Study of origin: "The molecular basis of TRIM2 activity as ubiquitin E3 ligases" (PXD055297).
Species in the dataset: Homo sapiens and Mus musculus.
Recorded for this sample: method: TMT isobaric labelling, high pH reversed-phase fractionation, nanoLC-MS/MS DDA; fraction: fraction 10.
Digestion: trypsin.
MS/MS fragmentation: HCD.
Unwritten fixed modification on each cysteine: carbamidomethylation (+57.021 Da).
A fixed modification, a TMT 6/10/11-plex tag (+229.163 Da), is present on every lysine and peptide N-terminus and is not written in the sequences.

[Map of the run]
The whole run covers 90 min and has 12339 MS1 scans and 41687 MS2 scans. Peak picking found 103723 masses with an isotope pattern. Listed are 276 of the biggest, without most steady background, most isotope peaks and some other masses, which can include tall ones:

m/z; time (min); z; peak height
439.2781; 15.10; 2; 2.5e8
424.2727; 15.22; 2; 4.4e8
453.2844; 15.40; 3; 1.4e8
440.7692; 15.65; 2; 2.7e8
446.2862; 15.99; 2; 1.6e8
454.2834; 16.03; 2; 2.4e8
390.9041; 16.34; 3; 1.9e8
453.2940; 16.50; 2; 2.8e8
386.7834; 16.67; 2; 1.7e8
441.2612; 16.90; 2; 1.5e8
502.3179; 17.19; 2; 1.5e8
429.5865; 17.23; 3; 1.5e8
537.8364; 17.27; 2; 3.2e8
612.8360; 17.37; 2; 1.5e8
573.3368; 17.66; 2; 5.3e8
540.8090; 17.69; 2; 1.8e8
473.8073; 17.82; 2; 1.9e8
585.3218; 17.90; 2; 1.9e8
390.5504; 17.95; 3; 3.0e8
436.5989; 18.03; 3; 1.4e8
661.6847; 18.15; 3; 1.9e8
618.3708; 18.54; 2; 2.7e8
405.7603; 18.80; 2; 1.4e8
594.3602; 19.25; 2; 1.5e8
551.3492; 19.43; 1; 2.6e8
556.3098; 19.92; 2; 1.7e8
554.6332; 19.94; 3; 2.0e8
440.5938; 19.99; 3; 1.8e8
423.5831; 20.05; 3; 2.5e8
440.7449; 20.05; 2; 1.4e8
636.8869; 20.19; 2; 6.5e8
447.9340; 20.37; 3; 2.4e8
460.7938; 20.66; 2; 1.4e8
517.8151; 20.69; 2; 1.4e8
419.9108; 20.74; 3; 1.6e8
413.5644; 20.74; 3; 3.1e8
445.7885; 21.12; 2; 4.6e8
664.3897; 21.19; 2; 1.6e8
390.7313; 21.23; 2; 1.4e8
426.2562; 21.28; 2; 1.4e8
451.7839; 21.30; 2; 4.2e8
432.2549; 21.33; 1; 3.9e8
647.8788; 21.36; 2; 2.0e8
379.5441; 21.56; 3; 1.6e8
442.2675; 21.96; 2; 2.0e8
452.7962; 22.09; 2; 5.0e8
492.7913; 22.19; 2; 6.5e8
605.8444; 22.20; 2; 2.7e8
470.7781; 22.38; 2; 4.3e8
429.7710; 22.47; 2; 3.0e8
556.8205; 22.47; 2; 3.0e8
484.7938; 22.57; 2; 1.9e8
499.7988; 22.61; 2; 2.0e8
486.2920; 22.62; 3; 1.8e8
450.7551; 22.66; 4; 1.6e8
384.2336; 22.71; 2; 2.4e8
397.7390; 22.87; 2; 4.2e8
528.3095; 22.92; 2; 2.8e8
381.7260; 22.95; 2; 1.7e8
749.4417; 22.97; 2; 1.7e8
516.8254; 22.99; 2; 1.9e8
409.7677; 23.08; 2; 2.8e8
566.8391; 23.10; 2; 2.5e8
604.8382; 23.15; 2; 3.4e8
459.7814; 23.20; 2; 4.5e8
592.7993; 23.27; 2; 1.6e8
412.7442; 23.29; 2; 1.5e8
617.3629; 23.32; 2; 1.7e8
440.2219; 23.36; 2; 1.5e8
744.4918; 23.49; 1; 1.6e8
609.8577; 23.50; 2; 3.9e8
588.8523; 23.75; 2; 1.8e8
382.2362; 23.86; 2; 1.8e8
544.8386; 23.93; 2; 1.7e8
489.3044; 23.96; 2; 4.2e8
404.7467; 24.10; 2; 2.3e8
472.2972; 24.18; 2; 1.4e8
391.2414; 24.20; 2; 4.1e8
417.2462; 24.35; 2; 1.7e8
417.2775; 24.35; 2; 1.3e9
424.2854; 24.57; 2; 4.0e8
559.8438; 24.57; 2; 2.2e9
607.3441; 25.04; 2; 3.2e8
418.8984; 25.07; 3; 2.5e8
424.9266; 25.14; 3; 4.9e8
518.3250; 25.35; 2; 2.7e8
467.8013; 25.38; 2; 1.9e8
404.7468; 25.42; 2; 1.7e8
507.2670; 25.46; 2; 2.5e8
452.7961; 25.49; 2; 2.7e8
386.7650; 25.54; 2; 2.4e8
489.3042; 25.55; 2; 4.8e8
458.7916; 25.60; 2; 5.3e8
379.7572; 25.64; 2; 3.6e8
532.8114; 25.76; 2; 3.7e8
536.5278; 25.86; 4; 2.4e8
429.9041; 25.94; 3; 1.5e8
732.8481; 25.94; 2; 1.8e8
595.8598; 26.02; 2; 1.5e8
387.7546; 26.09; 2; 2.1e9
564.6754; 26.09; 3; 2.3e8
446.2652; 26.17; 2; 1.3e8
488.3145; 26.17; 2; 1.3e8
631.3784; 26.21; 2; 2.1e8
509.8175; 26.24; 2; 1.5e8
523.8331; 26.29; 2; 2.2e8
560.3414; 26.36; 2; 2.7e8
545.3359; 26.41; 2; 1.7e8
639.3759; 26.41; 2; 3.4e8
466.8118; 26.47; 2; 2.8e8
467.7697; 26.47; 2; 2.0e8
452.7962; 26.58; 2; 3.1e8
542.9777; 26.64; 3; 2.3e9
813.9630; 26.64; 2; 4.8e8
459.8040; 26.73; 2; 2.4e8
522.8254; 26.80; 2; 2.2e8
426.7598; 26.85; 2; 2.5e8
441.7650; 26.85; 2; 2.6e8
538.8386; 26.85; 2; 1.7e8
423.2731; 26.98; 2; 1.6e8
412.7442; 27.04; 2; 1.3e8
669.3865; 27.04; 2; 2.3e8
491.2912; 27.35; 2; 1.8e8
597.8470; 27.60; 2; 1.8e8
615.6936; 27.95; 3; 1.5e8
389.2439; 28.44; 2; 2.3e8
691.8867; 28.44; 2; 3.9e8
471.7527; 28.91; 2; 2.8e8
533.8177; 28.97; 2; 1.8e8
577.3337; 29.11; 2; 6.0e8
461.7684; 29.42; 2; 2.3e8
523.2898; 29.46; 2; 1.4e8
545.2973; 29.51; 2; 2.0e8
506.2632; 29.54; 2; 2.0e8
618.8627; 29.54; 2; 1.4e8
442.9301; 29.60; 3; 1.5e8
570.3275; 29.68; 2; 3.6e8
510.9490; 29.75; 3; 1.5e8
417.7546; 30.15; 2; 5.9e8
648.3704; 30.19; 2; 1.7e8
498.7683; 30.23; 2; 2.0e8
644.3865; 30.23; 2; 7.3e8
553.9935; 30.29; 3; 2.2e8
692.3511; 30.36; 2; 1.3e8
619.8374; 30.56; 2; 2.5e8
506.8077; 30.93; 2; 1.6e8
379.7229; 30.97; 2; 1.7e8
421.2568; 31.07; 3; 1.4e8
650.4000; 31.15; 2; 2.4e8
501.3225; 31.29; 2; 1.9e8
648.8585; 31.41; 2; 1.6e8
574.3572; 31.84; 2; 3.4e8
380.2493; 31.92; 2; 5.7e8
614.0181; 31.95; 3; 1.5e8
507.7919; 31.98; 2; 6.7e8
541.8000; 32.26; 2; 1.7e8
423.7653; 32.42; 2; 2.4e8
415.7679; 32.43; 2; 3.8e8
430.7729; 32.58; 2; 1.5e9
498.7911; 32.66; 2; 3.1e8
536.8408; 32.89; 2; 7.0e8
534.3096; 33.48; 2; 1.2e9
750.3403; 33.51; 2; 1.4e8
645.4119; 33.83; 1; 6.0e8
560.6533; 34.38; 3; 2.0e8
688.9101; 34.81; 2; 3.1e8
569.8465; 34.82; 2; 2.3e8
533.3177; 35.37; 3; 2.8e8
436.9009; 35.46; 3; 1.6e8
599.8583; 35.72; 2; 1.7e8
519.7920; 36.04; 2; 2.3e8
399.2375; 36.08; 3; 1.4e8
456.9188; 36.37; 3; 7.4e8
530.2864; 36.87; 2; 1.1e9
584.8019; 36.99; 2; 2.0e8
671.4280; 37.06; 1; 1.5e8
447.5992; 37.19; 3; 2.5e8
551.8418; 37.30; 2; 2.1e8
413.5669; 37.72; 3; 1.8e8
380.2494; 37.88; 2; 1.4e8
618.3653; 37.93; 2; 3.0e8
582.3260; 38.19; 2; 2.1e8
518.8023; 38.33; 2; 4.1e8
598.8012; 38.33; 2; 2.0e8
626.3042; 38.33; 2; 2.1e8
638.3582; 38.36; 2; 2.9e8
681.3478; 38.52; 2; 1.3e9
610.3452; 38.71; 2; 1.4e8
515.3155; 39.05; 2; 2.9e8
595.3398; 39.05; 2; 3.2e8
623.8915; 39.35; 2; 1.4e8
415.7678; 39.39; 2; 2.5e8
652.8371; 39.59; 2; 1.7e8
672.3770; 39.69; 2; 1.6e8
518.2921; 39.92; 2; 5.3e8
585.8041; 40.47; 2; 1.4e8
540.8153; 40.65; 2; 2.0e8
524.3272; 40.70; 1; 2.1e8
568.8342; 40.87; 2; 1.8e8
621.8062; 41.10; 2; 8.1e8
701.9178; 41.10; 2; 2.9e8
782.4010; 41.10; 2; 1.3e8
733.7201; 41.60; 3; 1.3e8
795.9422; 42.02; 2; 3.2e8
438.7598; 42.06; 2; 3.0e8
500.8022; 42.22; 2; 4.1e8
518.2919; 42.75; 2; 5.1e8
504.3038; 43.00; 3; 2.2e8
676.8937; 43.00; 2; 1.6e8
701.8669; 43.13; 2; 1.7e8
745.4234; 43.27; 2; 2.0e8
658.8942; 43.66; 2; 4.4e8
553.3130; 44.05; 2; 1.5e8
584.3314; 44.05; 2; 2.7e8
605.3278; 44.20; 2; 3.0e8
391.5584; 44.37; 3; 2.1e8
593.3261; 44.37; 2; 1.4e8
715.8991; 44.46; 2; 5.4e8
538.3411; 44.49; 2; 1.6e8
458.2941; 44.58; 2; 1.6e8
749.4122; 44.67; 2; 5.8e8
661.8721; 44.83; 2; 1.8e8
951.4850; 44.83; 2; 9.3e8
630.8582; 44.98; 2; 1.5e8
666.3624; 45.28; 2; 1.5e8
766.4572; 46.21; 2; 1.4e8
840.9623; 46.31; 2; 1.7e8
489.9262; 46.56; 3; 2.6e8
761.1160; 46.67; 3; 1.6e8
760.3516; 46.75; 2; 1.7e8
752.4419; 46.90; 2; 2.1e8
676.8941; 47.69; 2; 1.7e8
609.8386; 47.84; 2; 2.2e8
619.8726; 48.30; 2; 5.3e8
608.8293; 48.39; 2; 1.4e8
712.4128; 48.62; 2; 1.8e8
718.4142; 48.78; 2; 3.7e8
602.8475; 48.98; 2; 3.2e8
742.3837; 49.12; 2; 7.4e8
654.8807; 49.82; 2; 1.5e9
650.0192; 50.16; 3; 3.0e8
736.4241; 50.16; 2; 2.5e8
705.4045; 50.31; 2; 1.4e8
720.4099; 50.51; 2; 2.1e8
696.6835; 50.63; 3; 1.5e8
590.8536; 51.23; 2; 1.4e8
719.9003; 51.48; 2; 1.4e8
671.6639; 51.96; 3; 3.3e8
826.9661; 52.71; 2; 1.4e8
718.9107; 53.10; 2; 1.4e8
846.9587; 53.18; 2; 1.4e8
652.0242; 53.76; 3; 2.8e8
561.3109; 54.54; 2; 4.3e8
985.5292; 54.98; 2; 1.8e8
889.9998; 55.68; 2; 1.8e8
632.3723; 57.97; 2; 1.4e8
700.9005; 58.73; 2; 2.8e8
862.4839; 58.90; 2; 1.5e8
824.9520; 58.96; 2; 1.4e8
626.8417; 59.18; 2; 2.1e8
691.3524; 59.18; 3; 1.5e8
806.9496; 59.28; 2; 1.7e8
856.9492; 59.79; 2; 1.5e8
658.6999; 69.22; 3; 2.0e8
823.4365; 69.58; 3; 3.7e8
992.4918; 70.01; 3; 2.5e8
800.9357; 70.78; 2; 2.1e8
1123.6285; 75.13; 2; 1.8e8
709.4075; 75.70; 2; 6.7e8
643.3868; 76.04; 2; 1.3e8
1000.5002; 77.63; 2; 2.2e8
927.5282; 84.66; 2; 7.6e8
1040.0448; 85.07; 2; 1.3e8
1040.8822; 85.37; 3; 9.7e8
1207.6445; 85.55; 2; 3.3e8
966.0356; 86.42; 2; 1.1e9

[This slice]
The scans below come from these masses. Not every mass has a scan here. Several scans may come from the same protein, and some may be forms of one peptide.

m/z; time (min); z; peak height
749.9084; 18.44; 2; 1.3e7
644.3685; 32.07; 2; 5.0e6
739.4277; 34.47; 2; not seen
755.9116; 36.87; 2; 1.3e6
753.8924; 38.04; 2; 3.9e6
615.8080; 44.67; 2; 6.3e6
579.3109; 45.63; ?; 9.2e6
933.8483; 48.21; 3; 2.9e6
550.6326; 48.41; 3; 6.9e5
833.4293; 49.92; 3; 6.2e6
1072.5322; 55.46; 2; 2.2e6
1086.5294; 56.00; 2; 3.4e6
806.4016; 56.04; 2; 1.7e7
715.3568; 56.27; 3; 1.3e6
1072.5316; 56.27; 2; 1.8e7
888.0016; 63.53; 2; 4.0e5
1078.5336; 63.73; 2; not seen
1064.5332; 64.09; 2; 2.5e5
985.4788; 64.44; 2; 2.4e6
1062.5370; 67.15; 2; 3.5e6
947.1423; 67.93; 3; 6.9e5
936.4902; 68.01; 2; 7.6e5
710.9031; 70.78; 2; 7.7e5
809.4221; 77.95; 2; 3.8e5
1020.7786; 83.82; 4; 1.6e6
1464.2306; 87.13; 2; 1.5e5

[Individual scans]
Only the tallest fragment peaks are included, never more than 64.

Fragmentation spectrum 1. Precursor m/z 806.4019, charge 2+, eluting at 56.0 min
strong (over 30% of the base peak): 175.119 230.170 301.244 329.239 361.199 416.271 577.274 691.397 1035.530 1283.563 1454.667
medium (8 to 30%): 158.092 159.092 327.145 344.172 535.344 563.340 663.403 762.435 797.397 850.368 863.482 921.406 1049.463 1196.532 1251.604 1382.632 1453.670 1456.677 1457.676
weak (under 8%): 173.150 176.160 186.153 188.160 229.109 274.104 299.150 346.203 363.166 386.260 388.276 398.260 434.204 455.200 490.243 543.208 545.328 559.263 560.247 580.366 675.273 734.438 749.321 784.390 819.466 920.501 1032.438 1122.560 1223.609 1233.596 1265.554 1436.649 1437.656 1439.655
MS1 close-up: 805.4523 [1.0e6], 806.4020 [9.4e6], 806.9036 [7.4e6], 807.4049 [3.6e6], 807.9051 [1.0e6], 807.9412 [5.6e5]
What each peak is:
- 175.119: y1
- 361.199: y2
- 490.243: y3
- 577.274: y4
- 749.321: y6
- 850.368: y7
- 921.406: y8
- 1049.463: y9
- 1196.532: y10
- 1283.563: y11
- 329.239: b1
- 416.271: b2
- 563.340: b3
- 691.397: b4
- 762.435: b5
- 863.482: b6
- 920.501: b7
- 1035.530: b8
- 1122.560: b9
- 1251.604: b10
- 158.092: y1-NH3
- 344.172: y2-NH3
- 559.263: y4-H2O
- 560.247: y4-NH3
- 675.273: y5-NH3
- 1032.438: y9-NH3
- 1265.554: y11-H2O
- 398.260: b2-H2O
- 545.328: b3-H2O
- 1233.596: b10-H2O
- 301.244: a1
- 388.276: a2
- 535.344: a3
- 663.403: a4
- 734.438: a5
- 1223.609: a10
- 797.397: precursor-H2O²⁺
- 274.104: TGD internal
- 363.166: SFQ internal
- 434.204: SFQA internal
- 159.092: imm(W)
- 230.170: intact tag
Top hit: VSFQATGDSEWR
Match confidence: secure, 99%
From: Complement component 1 Q subcomponent-binding protein, mitochondrial (C1qbp, O35658)

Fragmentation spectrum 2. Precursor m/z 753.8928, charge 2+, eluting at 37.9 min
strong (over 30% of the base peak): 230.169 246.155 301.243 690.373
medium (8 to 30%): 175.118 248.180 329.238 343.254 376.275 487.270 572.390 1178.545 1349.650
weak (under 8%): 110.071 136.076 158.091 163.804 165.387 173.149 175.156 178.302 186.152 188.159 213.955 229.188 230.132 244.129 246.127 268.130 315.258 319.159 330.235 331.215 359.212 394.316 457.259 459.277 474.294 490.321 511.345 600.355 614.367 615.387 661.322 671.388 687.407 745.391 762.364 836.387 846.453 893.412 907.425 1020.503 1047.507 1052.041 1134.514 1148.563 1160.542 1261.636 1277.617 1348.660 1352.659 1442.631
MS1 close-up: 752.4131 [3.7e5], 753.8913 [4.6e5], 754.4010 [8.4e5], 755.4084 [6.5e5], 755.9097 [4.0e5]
What each peak is:
- 175.118: y1
- 246.155: y2
- 661.322: y7
- 762.364: y8
- 893.412: y9
- 1178.545: y12
- 329.238: b1
- 614.367: b4
- 846.453: b6
- 1261.636: b11
- 158.091: y1-NH3
- 1160.542: y12-H2O
- 301.243: a1
- 244.129: SGV internal
- 230.169: intact tag
Top hit: VPSTMTGSGVDAR
Match confidence: secure, 99%
From: Autophagy-related protein 9A (Atg9a, Q68FE2)

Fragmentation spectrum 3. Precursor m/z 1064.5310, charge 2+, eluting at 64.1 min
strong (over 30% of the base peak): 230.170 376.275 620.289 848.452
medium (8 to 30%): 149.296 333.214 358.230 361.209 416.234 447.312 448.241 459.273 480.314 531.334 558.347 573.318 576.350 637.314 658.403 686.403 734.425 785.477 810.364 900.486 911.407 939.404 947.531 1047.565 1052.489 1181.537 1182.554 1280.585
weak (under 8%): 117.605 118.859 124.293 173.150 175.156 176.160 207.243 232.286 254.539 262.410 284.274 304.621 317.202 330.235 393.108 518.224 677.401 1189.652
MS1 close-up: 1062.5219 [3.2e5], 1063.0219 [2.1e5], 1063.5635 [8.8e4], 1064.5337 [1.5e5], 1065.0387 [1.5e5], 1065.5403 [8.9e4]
What each peak is:
- 376.275: y1
- 447.312: y2
- 576.350: y3
- 677.401: y4
- 734.425: y5
- 947.531: y7
- 1189.652: y9
- 361.209: b1
- 448.241: b2
- 620.289: b4
- 810.364: b5
- 939.404: b6
- 1052.489: b7
- 1181.537: b8
- 1280.585: b9
- 558.347: y3-H2O
- 333.214: a1
- 911.407: a6
- 230.170: intact tag
Top hit: MSGDW[Trp->Kynurenin]ELEVNGTEAK
Match confidence: probable, 90%
From: Complement component 1 Q subcomponent-binding protein, mitochondrial (C1qbp, O35658)

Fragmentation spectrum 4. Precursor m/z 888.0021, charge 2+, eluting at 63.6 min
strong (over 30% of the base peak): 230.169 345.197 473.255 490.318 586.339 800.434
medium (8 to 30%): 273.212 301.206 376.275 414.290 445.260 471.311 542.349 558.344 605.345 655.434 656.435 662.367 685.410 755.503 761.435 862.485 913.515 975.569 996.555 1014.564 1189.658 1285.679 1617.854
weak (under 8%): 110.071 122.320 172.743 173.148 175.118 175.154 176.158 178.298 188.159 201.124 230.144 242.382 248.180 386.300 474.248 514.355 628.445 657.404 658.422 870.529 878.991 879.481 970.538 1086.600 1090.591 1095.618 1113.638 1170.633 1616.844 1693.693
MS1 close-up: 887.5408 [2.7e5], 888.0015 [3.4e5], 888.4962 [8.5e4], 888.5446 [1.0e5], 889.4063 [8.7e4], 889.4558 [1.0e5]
What each peak is:
- 376.275: y1
- 490.318: y2
- 605.345: y3
- 662.367: y4
- 761.435: y5
- 862.485: y6
- 975.569: y7
- 1090.591: y8
- 1189.658: y9
- 345.197: b1
- 473.255: b2
- 586.339: b3
- 685.410: b4
- 800.434: b5
- 913.515: b6
- 1014.564: b7
- 1113.638: b8
- 1285.679: b10
- 996.555: b7-H2O
- 1095.618: b8-H2O
- 445.260: a2
- 558.344: a3
- 878.991: precursor-H2O²⁺
- 879.481: precursor-NH3²⁺
- 201.124: TV internal
- 230.169: intact tag
Top hit: DQIVDLTVGN[Deamidated]NK
Match confidence: secure, 99%
From: Keratin, type I cytoskeletal 9 (KRT9, P35527, Homo sapiens) (or a close relative), a common contaminant

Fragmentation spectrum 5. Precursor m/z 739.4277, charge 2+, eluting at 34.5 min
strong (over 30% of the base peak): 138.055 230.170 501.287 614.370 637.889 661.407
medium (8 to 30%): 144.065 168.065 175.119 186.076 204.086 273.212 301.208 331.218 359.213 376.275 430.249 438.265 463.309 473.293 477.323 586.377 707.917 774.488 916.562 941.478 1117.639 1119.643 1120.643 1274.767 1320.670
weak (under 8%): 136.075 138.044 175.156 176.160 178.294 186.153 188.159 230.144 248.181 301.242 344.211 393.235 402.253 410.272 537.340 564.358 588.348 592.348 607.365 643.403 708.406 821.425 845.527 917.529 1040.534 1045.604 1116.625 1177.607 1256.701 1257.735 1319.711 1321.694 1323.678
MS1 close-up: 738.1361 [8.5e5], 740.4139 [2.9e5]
What each peak is:
- 376.275: y1
- 477.323: y2
- 564.358: y3
- 661.407: y4
- 774.488: y5
- 845.527: y6
- 916.562: y7
- 359.213: b1
- 430.249: b2
- 501.287: b3
- 614.370: b4
- 331.218: a1
- 402.253: a2
- 473.293: a3
- 586.377: a4
- 138.055: HexNAc fragment oxonium
- 144.065: HexNAc fragment oxonium
- 168.065: HexNAc-2H2O oxonium
- 186.076: HexNAc-H2O oxonium
- 204.086: HexNAc oxonium
- 637.889: Y0²⁺
- 1274.767: Y0
- 230.170: intact tag
Top hit: EAALPSTK with O-linked sugar of composition HexNAc1 (+203.079 Da) (unlocalised)
Match confidence: probable, 90%
From: Pre-mRNA 3'-end-processing factor FIP1 (Fip1l1, Q9D824)

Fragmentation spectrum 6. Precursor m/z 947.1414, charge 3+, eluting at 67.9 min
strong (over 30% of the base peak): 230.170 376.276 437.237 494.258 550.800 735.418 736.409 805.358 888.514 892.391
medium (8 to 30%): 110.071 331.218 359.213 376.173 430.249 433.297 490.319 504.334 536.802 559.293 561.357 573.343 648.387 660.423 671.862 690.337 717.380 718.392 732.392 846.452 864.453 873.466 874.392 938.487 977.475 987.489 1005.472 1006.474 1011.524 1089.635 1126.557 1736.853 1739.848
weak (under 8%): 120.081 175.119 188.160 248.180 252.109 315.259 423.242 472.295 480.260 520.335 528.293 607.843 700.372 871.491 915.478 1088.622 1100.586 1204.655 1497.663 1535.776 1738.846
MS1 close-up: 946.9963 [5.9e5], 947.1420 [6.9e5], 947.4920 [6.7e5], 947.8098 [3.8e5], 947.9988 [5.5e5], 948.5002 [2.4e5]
What each peak is:
- 376.276: y1
- 433.297: y2
- 504.334: y3
- 561.357: y4
- 648.387: y5
- 735.418: y6
- 1011.524: y8
- 1126.557: y9
- 472.295: b2
- 573.343: b3
- 736.409: b4
- 873.466: b5
- 437.237: b5²⁺
- 494.258: b6²⁺
- 1100.586: b7
- 550.800: b7²⁺
- 671.862: b9²⁺
- 700.372: b10²⁺
- 846.452: y7-H2O
- 805.358: y14-NH3²⁺
- 718.392: b4-H2O
- 315.259: a1
- 252.109: HN internal
- 110.071: imm(H)
- 120.081: imm(F)
- 230.170: intact tag
Top hit: IETYHNLLEGGQEDFESSGAGK
Match confidence: secure, 99%
From: Keratin, type I cytoskeletal 9 (KRT9, P35527, Homo sapiens) (or a close relative), a common contaminant

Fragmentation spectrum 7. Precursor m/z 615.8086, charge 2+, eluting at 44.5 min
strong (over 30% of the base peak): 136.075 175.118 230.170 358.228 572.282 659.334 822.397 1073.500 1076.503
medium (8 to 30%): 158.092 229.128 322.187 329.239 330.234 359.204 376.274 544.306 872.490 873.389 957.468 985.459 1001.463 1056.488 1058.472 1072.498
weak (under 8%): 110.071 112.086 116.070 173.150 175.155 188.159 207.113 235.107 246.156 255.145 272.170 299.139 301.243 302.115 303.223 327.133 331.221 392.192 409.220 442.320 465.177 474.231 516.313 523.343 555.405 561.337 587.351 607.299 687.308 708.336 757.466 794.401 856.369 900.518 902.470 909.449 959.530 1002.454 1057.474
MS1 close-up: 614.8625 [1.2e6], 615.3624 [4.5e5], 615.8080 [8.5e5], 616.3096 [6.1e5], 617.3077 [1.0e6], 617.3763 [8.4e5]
What each peak is:
- 175.118: y1
- 246.156: y2
- 409.220: y3
- 572.282: y4
- 687.308: y5
- 873.389: y6
- 358.228: b1
- 544.306: b2
- 659.334: b3
- 822.397: b4
- 985.459: b5
- 1056.488: b6
- 158.092: y1-NH3
- 229.128: y2-NH3
- 392.192: y3-NH3
- 856.369: y6-NH3
- 330.234: a1
- 516.313: a2
- 794.401: a4
- 957.468: a5
- 607.299: precursor-NH3²⁺
- 207.113: YA-CO internal
- 235.107: YA internal
- 299.139: YY-CO internal
- 302.115: WD internal
- 327.133: YY internal
- 465.177: WDY internal
- 112.086: imm(R-NH3)
- 136.075: imm(Y)
- 230.170: intact tag
Top hit: QWDYYAR
Match confidence: secure, 99%
From: Pre-mRNA 3'-end-processing factor FIP1 (Fip1l1, Q9D824)

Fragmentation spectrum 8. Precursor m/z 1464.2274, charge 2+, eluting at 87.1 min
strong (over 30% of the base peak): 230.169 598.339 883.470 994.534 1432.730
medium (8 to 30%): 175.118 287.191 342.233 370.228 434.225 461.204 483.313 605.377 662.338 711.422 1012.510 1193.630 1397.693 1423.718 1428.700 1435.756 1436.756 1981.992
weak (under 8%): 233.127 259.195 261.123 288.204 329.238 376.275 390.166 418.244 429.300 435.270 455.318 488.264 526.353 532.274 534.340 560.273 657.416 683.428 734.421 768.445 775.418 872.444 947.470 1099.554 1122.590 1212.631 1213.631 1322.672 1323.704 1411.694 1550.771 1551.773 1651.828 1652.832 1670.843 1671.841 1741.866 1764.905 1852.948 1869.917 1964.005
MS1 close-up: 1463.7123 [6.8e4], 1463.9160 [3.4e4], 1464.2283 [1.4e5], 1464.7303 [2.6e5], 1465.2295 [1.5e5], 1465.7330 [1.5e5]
What each peak is:
- 175.118: y1
- 288.204: y2
- 435.270: y3
- 534.340: y4
- 605.377: y5
- 734.421: y6
- 994.534: y8
- 1122.590: y9
- 1193.630: y10
- 1322.672: y11
- 1435.756: y12
- 1550.771: y13
- 1651.828: y14
- 1764.905: y15
- 287.191: b1
- 434.225: b2
- 662.338: b4
- 775.418: b5
- 947.470: b7
- 418.244: y3-NH3
- 370.228: b2-CH4SO
- 483.313: b3-CH4SO
- 598.339: b4-CH4SO
- 711.422: b5-CH4SO
- 768.445: b6-CH4SO
- 883.470: b7-CH4SO
- 1012.510: b8-CH4SO
- 1212.631: b10-CH4SO
- 1428.700: b12-CH4SO
- 1741.866: b15-CH4SO
- 1869.917: b16-CH4SO
- 259.195: a1
- 390.166: PYE internal
- 461.204: PYEA internal
- 560.273: PYEAV internal
- 230.169: intact tag
- 1213.631: b10-CH4SO+i
- 1436.756: y12+i
- 1551.773: y13+i
- 1652.832: y14+i
Top hit: GM[Oxidation]LDIGDESLTDLEAQPYEAVFLR
Match confidence: secure, 99%
From: Endoplasmic reticulum protein SC65 (P3h4, Q8K2B0)

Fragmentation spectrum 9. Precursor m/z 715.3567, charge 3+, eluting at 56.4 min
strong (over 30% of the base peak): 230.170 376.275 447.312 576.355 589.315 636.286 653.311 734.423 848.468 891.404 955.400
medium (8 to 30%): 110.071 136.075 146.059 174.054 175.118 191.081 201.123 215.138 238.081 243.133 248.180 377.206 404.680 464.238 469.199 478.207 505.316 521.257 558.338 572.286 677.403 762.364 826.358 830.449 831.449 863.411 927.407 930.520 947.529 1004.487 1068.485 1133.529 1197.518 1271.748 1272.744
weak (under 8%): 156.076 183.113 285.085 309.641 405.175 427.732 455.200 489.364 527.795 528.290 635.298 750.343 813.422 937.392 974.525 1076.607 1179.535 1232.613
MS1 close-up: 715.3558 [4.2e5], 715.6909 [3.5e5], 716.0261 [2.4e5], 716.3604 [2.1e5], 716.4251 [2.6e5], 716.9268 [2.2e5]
Against scan 3, this peptide measures about 16.00 Da heavier. The peaks in common include scan 3's y1, y2, y3, y4, y5 and y7. Shifted by that mass: scan 3's b1 to 377.206, b2 to 464.238, b4 to 636.286, b5 to 826.358, b6 to 955.400.
What each peak is:
- 376.275: y1
- 447.312: y2
- 576.355: y3
- 677.403: y4
- 734.423: y5
- 848.468: y6
- 947.529: y7
- 377.206: b1
- 464.238: b2
- 521.257: b3
- 636.286: b4
- 826.358: b5
- 955.400: b6
- 1068.485: b7
- 1197.518: b8
- 558.338: y3-H2O
- 830.449: y6-H2O
- 572.286: b4-CH4SO
- 762.364: b5-CH4SO
- 891.404: b6-CH4SO
- 937.392: b6-H2O
- 1004.487: b7-CH4SO
- 1133.529: b8-CH4SO
- 927.407: a6
- 215.138: EL-CO internal
- 243.133: EL internal
- 230.170: intact tag
Top hit: M[Oxidation]SGDW[Trp->Kynurenin]ELEVNGTEAK
Match confidence: probable, 90%
From: Complement component 1 Q subcomponent-binding protein, mitochondrial (C1qbp, O35658)

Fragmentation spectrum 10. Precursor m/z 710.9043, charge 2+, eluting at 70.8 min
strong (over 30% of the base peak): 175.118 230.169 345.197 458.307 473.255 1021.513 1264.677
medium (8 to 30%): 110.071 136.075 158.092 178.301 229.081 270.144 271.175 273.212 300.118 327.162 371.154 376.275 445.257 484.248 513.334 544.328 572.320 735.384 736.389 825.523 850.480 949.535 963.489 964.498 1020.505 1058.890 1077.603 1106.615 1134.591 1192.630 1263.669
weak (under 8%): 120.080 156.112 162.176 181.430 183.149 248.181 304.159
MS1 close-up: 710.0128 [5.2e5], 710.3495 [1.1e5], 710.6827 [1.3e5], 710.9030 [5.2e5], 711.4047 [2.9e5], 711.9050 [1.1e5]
What each peak is:
- 175.118: y1
- 458.307: y4
- 345.197: b1
- 473.255: b2
- 572.320: b3
- 735.384: b4
- 963.489: b6
- 1020.505: b7
- 158.092: y1-NH3
- 271.175: y2-NH3
- 445.257: a2
- 544.328: a3
- 136.075: imm(Y)
- 230.169: intact tag
Top hit: DQVYLDGILR
Match confidence: secure, 99%
From: Microtubule-associated tyrosine carboxypeptidase 1 (Matcap1, Q810A5)

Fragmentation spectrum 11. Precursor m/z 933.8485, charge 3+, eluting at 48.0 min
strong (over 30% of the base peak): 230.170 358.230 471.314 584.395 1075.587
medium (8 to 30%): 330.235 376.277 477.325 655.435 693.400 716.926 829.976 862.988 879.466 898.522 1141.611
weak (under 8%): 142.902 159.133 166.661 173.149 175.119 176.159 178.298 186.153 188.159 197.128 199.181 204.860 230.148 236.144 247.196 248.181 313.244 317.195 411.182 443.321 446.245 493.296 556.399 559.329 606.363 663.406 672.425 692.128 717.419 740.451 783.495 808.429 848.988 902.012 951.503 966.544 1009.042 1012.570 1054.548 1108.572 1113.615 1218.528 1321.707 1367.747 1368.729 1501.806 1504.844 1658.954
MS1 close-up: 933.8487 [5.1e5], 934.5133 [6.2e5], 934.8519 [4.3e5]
What each peak is:
- 376.277: y1
- 477.325: y2
- 606.363: y3
- 693.400: y4
- 808.429: y5
- 879.466: y6
- 1075.587: y8
- 716.926: y9²⁺
- 1658.954: y11
- 829.976: y11²⁺
- 1009.042: y14²⁺
- 1108.572: y16²⁺
- 358.230: b1
- 471.314: b2
- 584.395: b3
- 655.435: b4
- 783.495: b5
- 898.522: b6
- 1012.570: b7
- 1141.611: b8
- 862.988: b11²⁺
- 330.235: a1
- 443.321: a2
- 556.399: a3
- 1113.615: a8
- 197.128: PV internal
- 230.170: intact tag
Top hit: QLIAQDNEPEKPVADSETK
Match confidence: secure, 99%
From: Excitatory amino acid transporter 1 (Slc1a3, P56564)

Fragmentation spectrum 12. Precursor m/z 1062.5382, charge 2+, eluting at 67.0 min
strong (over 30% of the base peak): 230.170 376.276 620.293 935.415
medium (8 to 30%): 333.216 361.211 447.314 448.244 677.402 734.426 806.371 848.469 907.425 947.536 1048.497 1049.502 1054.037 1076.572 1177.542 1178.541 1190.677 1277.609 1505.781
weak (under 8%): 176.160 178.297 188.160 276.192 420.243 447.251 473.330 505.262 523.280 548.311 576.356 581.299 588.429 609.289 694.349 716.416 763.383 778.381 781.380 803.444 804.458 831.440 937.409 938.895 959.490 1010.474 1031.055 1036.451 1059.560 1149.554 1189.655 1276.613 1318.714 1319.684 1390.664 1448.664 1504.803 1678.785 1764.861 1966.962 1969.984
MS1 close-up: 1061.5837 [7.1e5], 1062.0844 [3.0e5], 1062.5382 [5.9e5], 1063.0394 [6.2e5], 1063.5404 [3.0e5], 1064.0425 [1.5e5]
Relative to scan 3, the neutral mass is about 3.99 Da lighter. The peaks in common include scan 3's b4, y1, y2, y3, y4, y5, y7 and y9. Moved by the same mass: scan 3's b5 to 806.371, b6 to 935.415, b7 to 1048.497, b8 to 1177.542, b9 to 1276.613.
What each peak is:
- 376.276: y1
- 447.314: y2
- 576.356: y3
- 677.402: y4
- 734.426: y5
- 848.469: y6
- 947.536: y7
- 1076.572: y8
- 1189.655: y9
- 1318.714: y10
- 361.211: b1
- 448.244: b2
- 505.262: b3
- 620.293: b4
- 806.371: b5
- 935.415: b6
- 1048.497: b7
- 1177.542: b8
- 1276.613: b9
- 1390.664: b10
- 716.416: y5-H2O
- 831.440: y6-NH3
- 1059.560: y8-NH3
- 333.216: a1
- 778.381: a5
- 907.425: a6
- 1149.554: a8
- 1054.037: precursor-NH3²⁺
- 230.170: intact tag
- 1049.502: b7+i
- 1178.541: b8+i
Top hit: MSGDWELEVNGTEAK
Match confidence: secure, 99%
From: Complement component 1 Q subcomponent-binding protein, mitochondrial (C1qbp, O35658)

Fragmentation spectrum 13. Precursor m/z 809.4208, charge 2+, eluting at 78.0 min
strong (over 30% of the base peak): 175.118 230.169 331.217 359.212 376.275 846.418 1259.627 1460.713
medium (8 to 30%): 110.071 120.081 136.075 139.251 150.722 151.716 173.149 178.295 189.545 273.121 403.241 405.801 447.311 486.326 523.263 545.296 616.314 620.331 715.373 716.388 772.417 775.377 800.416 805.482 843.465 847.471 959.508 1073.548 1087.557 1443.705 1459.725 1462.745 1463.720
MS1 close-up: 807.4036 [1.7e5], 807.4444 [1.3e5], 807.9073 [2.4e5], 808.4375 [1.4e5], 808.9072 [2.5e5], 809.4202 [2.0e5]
What each peak is:
- 175.118: y1
- 772.417: y7
- 843.465: y8
- 1073.548: y10
- 1259.627: y11
- 359.212: b1
- 545.296: b2
- 775.377: b4
- 846.418: b5
- 959.508: b6
- 1087.557: b7
- 1443.705: b11
- 273.121: y2-NH3
- 331.217: a1
- 800.416: precursor-H2O²⁺
- 230.169: intact tag
Top hit: EWTEAIQAVADR
Match confidence: secure, 99%
From: RAC-gamma serine/threonine-protein kinase (Akt3, Q9WUA6)

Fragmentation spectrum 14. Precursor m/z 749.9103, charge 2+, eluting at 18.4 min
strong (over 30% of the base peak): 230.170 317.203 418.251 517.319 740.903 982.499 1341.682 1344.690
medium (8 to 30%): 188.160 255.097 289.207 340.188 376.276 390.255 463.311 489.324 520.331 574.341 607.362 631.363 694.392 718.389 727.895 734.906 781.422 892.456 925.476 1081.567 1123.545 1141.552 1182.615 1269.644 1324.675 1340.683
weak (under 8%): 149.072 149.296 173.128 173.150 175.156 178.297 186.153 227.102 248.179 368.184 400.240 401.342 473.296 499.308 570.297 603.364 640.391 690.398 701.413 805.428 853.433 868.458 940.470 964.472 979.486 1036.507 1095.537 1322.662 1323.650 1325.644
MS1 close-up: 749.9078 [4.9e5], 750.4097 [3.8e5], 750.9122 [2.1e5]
What each peak is:
- 376.276: y1
- 463.311: y2
- 520.331: y3
- 607.362: y4
- 694.392: y5
- 781.422: y6
- 868.458: y7
- 925.476: y8
- 982.499: y9
- 1081.567: y10
- 1182.615: y11
- 317.203: b1
- 418.251: b2
- 517.319: b3
- 574.341: b4
- 631.363: b5
- 718.389: b6
- 805.428: b7
- 892.456: b8
- 979.486: b9
- 1036.507: b10
- 1123.545: b11
- 400.240: b2-H2O
- 499.308: b3-H2O
- 289.207: a1
- 390.255: a2
- 489.324: a3
- 603.364: a5
- 690.398: a6
- 740.903: precursor-H2O²⁺
- 230.170: intact tag
Top hit: STVGGSSSSGSK
Match confidence: secure, 99%
From: RNA-binding Raly-like protein (Ralyl, Q8BTF8)

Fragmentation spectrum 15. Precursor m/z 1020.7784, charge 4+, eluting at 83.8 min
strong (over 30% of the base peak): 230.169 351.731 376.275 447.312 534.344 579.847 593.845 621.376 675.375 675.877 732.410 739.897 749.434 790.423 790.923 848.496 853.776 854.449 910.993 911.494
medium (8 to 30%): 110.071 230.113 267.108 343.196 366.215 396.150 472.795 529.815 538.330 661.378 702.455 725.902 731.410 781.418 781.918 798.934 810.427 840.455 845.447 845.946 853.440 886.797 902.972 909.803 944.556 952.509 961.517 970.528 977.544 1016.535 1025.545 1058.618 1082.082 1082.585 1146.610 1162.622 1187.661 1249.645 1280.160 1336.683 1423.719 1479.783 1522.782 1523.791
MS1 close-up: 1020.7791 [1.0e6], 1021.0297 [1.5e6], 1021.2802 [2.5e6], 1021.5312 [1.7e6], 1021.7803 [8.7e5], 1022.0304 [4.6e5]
What each peak is:
- 376.275: y1
- 447.312: y2
- 534.344: y3
- 621.376: y4
- 749.434: y5
- 848.496: y6
- 977.544: y7
- 1162.622: y9
- 1249.645: y10
- 1336.683: y11
- 1423.719: y12
- 1522.782: y13
- 702.455: b2
- 351.731: b2²⁺
- 472.795: b4²⁺
- 1058.618: b5
- 529.815: b5²⁺
- 593.845: b6²⁺
- 675.375: b7²⁺
- 739.897: b8²⁺
- 790.423: b9²⁺
- 854.449: b10²⁺
- 910.993: b11²⁺
- 961.517: b12²⁺
- 1025.545: b13²⁺
- 1082.082: b14²⁺
- 1146.610: b15²⁺
- 810.427: b16³⁺
- 853.440: b17³⁺
- 732.410: y5-NH3
- 366.215: y5-H2O²⁺
- 781.418: b9-H2O²⁺
- 845.447: b10-H2O²⁺
- 952.509: b12-H2O²⁺
- 230.113: TQ internal
- 267.108: EH internal
- 343.196: TQI internal
- 396.150: EHE internal
- 110.071: imm(H)
- 230.169: intact tag
- 675.877: b7²⁺+i
- 781.918: b9-H2O²⁺+i
- 790.923: b9²⁺+i
- 845.946: b10-H2O²⁺+i
- 853.776: b17³⁺+i
- 911.494: b11²⁺+i
- 1082.585: b14²⁺+i
- 1523.791: y13+i
Top hit: KDIENQYETQITQIEHEVSSSGQEVQSSAK
Match confidence: secure, 99%
From: Keratin, type I cytoskeletal 9 (KRT9, P35527, Homo sapiens) (or a close relative), a common contaminant

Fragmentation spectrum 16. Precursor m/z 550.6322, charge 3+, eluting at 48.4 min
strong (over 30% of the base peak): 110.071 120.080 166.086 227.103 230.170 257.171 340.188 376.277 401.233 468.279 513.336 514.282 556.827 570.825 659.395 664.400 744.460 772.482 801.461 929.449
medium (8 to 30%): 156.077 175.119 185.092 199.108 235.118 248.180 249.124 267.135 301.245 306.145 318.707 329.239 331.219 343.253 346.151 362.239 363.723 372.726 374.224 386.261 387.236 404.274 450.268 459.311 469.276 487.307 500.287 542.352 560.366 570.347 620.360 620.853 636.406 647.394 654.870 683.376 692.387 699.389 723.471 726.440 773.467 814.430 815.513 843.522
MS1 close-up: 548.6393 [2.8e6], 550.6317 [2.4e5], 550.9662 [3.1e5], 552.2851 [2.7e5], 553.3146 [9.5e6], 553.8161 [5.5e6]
What each peak is:
- 166.086: y1
- 267.135: y2
- 331.219: b1
- 468.279: b2
- 664.400: b4
- 801.461: b5
- 401.233: b5²⁺
- 514.282: b7²⁺
- 570.825: b8²⁺
- 620.360: b9²⁺
- 692.387: b11²⁺
- 249.124: y2-H2O
- 306.145: y3-H2O
- 450.268: b2-H2O
- 654.870: b10-H2O²⁺
- 683.376: b11-H2O²⁺
- 636.406: a4
- 773.467: a5
- 199.108: PE-CO internal
- 227.103: PE internal
- 235.118: HP internal
- 340.188: PEL internal
- 110.071: imm(H)
- 120.080: imm(F)
- 230.170: intact tag
Top hit: THPVHPELVSGTF
Match confidence: secure, 99%
From: DNA replication licensing factor MCM6 (Mcm6, P97311)

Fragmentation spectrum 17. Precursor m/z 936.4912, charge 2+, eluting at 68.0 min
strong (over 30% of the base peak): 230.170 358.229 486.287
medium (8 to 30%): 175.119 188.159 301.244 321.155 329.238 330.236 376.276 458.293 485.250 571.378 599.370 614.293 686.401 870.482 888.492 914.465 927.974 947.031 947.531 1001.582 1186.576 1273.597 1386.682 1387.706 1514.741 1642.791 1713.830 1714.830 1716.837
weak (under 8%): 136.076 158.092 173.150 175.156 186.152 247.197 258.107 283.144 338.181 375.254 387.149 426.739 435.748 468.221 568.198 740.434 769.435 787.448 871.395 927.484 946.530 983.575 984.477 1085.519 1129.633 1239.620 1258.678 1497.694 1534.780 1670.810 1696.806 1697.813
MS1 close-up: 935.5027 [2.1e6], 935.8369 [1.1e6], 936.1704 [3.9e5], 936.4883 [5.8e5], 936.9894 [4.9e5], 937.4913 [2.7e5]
What each peak is:
- 175.119: y1
- 338.181: y2
- 485.250: y3
- 614.293: y4
- 871.395: y6
- 984.477: y7
- 1085.519: y8
- 1186.576: y9
- 1273.597: y10
- 1386.682: y11
- 1514.741: y12
- 358.229: b1
- 486.287: b2
- 599.370: b3
- 686.401: b4
- 787.448: b5
- 888.492: b6
- 1001.582: b7
- 1129.633: b8
- 1258.678: b9
- 1387.706: b10
- 1534.780: b11
- 158.092: y1-NH3
- 321.155: y2-NH3
- 468.221: y3-NH3
- 1497.694: y12-NH3
- 769.435: b5-H2O
- 870.482: b6-H2O
- 983.575: b7-H2O
- 330.236: a1
- 458.293: a2
- 571.378: a3
- 927.484: precursor-H2O²⁺
- 927.974: precursor-NH3²⁺
- 258.107: QE internal
- 387.149: QEE internal
- 136.076: imm(Y)
- 230.170: intact tag
Top hit: QQLSTTIQEEFYR
Match confidence: secure, 99%
From: DNA replication licensing factor MCM6 (Mcm6, P97311)

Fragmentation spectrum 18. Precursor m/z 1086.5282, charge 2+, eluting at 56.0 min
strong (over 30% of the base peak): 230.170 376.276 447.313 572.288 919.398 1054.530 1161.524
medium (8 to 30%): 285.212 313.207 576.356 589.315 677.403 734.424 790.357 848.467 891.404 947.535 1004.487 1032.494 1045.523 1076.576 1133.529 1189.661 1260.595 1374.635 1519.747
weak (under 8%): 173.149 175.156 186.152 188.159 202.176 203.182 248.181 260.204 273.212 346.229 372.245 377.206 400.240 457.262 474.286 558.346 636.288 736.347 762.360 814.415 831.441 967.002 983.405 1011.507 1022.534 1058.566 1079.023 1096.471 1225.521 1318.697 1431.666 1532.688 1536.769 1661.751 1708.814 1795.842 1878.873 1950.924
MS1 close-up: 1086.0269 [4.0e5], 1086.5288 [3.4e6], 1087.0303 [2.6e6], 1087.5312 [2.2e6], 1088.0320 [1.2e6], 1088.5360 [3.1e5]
Compared with scan 9, the neutral mass is about 27.99 Da heavier. Recurring here: scan 9's b4, y1, y2, y3, y4, y5, y6 and y7. Moved by the same mass: scan 9's b6 to 983.405, b7 to 1096.471, b8 to 1225.521.
What each peak is:
- 376.276: y1
- 447.313: y2
- 576.356: y3
- 677.403: y4
- 734.424: y5
- 848.467: y6
- 947.535: y7
- 1076.576: y8
- 1189.661: y9
- 1318.697: y10
- 1536.769: y11
- 1708.814: y13
- 1795.842: y14
- 377.206: b1
- 636.288: b4
- 983.405: b6
- 1096.471: b7
- 1225.521: b8
- 558.346: y3-H2O
- 831.441: y6-NH3
- 1058.566: y8-H2O
- 1519.747: y11-NH3
- 400.240: b2-CH4SO
- 457.262: b3-CH4SO
- 572.288: b4-CH4SO
- 790.357: b5-CH4SO
- 919.398: b6-CH4SO
- 1161.524: b8-CH4SO
- 1260.595: b9-CH4SO
- 1374.635: b10-CH4SO
- 1431.666: b11-CH4SO
- 1661.751: b13-CH4SO
- 1054.530: precursor-CH4SO²⁺
- 230.170: intact tag
Top hit: M[Oxidation]SGDW[Dioxidation]ELEVNGTEAK
Match confidence: probable, 90%
From: Complement component 1 Q subcomponent-binding protein, mitochondrial (C1qbp, O35658)

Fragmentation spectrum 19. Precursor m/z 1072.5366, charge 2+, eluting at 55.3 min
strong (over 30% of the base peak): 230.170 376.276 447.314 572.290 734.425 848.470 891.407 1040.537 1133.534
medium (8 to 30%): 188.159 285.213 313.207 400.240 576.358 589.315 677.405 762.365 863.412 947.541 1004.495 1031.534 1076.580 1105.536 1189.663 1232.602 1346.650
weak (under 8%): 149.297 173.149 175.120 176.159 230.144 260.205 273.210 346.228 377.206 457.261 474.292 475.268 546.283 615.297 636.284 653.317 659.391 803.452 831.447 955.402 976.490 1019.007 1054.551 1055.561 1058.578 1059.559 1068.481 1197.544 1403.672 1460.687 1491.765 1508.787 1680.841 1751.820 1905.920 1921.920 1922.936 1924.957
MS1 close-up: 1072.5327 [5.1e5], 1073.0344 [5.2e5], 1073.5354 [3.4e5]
Same neutral mass as scan 9, at another charge. Recurring here: that scan's b8, y1, y2, y3, y4, y5, y6 and y7.
What each peak is:
- 376.276: y1
- 447.314: y2
- 576.358: y3
- 677.405: y4
- 734.425: y5
- 848.470: y6
- 947.541: y7
- 1076.580: y8
- 1189.663: y9
- 1508.787: y11
- 1680.841: y13
- 377.206: b1
- 636.284: b4
- 955.402: b6
- 1068.481: b7
- 1197.544: b8
- 659.391: y4-H2O
- 831.447: y6-NH3
- 1058.578: y8-H2O
- 1059.559: y8-NH3
- 1491.765: y11-NH3
- 400.240: b2-CH4SO
- 457.261: b3-CH4SO
- 572.290: b4-CH4SO
- 762.365: b5-CH4SO
- 891.407: b6-CH4SO
- 1004.495: b7-CH4SO
- 1133.534: b8-CH4SO
- 1232.602: b9-CH4SO
- 1346.650: b10-CH4SO
- 1403.672: b11-CH4SO
- 1040.537: precursor-CH4SO²⁺
- 230.170: intact tag
Top hit: M[Oxidation]SGDW[Trp->Kynurenin]ELEVNGTEAK
Match confidence: probable, 90%
From: Complement component 1 Q subcomponent-binding protein, mitochondrial (C1qbp, O35658)

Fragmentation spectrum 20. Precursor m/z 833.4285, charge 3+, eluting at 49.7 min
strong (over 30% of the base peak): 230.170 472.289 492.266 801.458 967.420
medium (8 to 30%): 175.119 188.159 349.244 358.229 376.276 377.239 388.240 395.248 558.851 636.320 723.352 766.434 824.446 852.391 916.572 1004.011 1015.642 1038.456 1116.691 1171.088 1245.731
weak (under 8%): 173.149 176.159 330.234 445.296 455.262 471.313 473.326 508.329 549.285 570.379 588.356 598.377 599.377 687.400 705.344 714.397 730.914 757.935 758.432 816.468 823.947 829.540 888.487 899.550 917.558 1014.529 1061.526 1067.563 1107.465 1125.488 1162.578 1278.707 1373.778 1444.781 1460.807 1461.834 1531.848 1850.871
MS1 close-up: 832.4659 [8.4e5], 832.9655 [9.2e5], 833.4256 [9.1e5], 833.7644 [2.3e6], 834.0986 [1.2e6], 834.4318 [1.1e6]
What each peak is:
- 175.119: y1
- 472.289: y4
- 829.540: y5
- 916.572: y6
- 1015.642: y7
- 508.329: y7²⁺
- 1116.691: y8
- 558.851: y8²⁺
- 1245.731: y9
- 1373.778: y10
- 687.400: y10²⁺
- 1460.807: y11
- 730.914: y11²⁺
- 1531.848: y12
- 766.434: y12²⁺
- 823.947: y13²⁺
- 1004.011: y17²⁺
- 1061.526: y18²⁺
- 377.239: b1
- 492.266: b2
- 549.285: b3
- 636.320: b4
- 723.352: b5
- 852.391: b6
- 967.420: b7
- 1038.456: b8
- 1125.488: b9
- 1162.578: b18²⁺
- 455.262: y4-NH3
- 899.550: y6-NH3
- 705.344: b5-H2O
- 1107.465: b9-H2O
- 349.244: a1
- 445.296: SK internal
- 230.170: intact tag
- 824.446: y13²⁺+i
Top hit: FN[Deamidated]GSSEDASQETVSKPSLR
Match confidence: secure, 99%
From: DNA replication licensing factor MCM6 (Mcm6, P97311)

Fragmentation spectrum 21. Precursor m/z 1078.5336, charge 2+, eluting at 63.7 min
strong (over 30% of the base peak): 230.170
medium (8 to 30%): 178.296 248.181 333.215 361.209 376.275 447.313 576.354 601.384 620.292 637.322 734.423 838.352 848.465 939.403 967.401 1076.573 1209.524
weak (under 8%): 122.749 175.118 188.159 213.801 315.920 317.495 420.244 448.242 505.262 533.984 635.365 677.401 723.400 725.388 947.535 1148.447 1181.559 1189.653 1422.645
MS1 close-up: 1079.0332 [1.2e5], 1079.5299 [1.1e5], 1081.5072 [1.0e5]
Compared with scan 18, the neutral mass is about 15.99 Da lighter. Shared peaks include that scan's y2, y3, y4, y5, y6, y7, y8 and y9. Moved by the same mass: scan 18's b1 to 361.209, b4 to 620.292, b6 to 967.401, b8 to 1209.524.
What each peak is:
- 376.275: y1
- 447.313: y2
- 576.354: y3
- 677.401: y4
- 734.423: y5
- 848.465: y6
- 947.535: y7
- 1076.573: y8
- 1189.653: y9
- 361.209: b1
- 448.242: b2
- 505.262: b3
- 620.292: b4
- 838.352: b5
- 967.401: b6
- 1209.524: b8
- 1422.645: b10
- 333.215: a1
- 420.244: a2
- 939.403: a6
- 230.170: intact tag
Top hit: MSGDW[Dioxidation]ELEVNGTEAK
Match confidence: probable, 90%
From: Complement component 1 Q subcomponent-binding protein, mitochondrial (C1qbp, O35658)

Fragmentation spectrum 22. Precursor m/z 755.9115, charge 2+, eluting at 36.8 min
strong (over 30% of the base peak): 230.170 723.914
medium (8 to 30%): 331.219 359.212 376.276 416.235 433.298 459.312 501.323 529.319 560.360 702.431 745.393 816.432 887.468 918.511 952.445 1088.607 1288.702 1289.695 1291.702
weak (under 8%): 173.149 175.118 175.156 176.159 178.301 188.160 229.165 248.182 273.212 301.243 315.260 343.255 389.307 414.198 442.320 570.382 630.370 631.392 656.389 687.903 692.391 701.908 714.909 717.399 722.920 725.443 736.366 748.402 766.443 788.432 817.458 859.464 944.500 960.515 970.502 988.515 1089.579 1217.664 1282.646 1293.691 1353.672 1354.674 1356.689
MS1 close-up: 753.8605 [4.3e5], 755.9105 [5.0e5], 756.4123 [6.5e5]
What each peak is:
- 376.276: y1
- 359.212: b1
- 416.235: b2
- 529.319: b3
- 630.370: b4
- 745.393: b5
- 816.432: b6
- 887.468: b7
- 988.515: b8
- 459.312: y2-CH4SO
- 560.360: y3-CH4SO
- 702.431: y5-CH4SO
- 817.458: y6-CH4SO
- 918.511: y7-CH4SO
- 970.502: b8-H2O
- 331.219: a1
- 501.323: a3
- 717.399: a5
- 788.432: a6
- 960.515: a8
- 723.914: precursor-CH4SO²⁺
- 230.170: intact tag
Top hit: EGITDAATM[Oxidation]K
Match confidence: secure, 99%
From: RAC-gamma serine/threonine-protein kinase (Akt3, Q9WUA6)

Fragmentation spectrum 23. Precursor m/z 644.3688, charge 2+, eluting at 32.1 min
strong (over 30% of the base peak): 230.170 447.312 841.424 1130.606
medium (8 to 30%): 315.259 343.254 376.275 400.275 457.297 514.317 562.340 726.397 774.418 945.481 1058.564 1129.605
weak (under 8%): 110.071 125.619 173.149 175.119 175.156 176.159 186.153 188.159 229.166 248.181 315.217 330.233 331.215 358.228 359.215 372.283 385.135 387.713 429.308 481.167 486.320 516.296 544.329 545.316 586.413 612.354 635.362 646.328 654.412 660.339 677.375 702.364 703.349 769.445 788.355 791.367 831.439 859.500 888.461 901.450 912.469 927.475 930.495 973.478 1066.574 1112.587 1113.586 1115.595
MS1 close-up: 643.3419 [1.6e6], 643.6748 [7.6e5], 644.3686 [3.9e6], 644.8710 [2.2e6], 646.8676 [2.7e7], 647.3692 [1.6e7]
What each peak is:
- 376.275: y1
- 447.312: y2
- 562.340: y3
- 774.418: y5
- 387.713: y5²⁺
- 831.439: y6
- 888.461: y7
- 945.481: y8
- 343.254: b1
- 400.275: b2
- 457.297: b3
- 514.317: b4
- 726.397: b6
- 841.424: b7
- 912.469: b8
- 544.329: y3-H2O
- 545.316: y3-NH3
- 660.339: y4-NH3
- 927.475: y8-H2O
- 315.259: a1
- 372.283: a2
- 486.320: a4
- 635.362: precursor-H2O²⁺
- 385.135: GPDD internal
- 230.170: intact tag
Top hit: LGGGPDDAK
Match confidence: secure, 99%
From: RAC-gamma serine/threonine-protein kinase (Akt3, Q9WUA6)

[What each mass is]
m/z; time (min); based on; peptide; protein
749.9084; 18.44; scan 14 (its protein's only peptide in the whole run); STVGGSSSSGSK; Ralyl (rests on one peptide)
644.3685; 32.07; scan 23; LGGGPDDAK; Akt3
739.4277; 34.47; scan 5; EAALPSTK with O-linked sugar of composition HexNAc1 (+203.079 Da); the site is not settled; Fip1l1
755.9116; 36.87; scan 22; EGITDAATM[Oxidation]K; Akt3
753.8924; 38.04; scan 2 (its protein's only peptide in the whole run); VPSTMTGSGVDAR; Atg9a (rests on one peptide)
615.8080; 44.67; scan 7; QWDYYAR; Fip1l1
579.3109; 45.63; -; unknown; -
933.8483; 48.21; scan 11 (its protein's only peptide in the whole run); QLIAQDNEPEKPVADSETK; Slc1a3 (rests on one peptide)
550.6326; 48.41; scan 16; THPVHPELVSGTF; Mcm6
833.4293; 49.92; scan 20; FN[Deamidated]GSSEDASQETVSKPSLR; Mcm6
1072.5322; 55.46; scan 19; M[Oxidation]SGDW[Trp->Kynurenin]ELEVNGTEAK; C1qbp
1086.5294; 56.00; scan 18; M[Oxidation]SGDW[Dioxidation]ELEVNGTEAK; C1qbp
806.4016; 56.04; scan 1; VSFQATGDSEWR; C1qbp
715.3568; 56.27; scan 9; M[Oxidation]SGDW[Trp->Kynurenin]ELEVNGTEAK; C1qbp
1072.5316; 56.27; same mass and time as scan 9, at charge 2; M[Oxidation]SGDW[Trp->Kynurenin]ELEVNGTEAK; C1qbp
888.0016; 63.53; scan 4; DQIVDLTVGN[Deamidated]NK; KRT9 of Homo sapiens (or a close relative), a contaminant
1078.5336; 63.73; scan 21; MSGDW[Dioxidation]ELEVNGTEAK; C1qbp
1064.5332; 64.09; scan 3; MSGDW[Trp->Kynurenin]ELEVNGTEAK; C1qbp
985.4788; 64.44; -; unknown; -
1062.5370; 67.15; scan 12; MSGDWELEVNGTEAK; C1qbp
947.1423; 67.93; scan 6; IETYHNLLEGGQEDFESSGAGK; KRT9 of Homo sapiens (or a close relative), a contaminant
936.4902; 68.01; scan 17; QQLSTTIQEEFYR; Mcm6
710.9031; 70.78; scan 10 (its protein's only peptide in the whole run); DQVYLDGILR; Matcap1 (rests on one peptide)
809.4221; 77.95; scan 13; EWTEAIQAVADR; Akt3
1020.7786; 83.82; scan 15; KDIENQYETQITQIEHEVSSSGQEVQSSAK; KRT9 of Homo sapiens (or a close relative), a contaminant
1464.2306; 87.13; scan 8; GM[Oxidation]LDIGDESLTDLEAQPYEAVFLR; P3h4

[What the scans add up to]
- Scans 1, 3, 9, 12, 18, 19 and 21: 2 peptides of Complement component 1 Q subcomponent-binding protein, mitochondrial (C1qbp, O35658). These scans cover residues 102-116 and 205-216 of its 278 residues.
- Scans 4, 6 and 15: 3 peptides of Keratin, type I cytoskeletal 9 (KRT9, P35527, Homo sapiens), a common contaminant. These scans cover residues 213-224, 339-368 and 451-472 of its 623 residues.
- Scans 5 and 7: 2 peptides of Pre-mRNA 3'-end-processing factor FIP1 (Fip1l1, Q9D824). These scans cover residues 223-230 and 435-441 of its 581 residues.
- Scans 13, 22 and 23: 3 peptides of RAC-gamma serine/threonine-protein kinase (Akt3, Q9WUA6). These scans cover residues 97-108, 295-304 and 389-397 of its 479 residues.
- Scans 16, 17 and 20: 3 peptides of DNA replication licensing factor MCM6 (Mcm6, P97311). These scans cover residues 73-85, 144-156 and 696-714 of its 821 residues.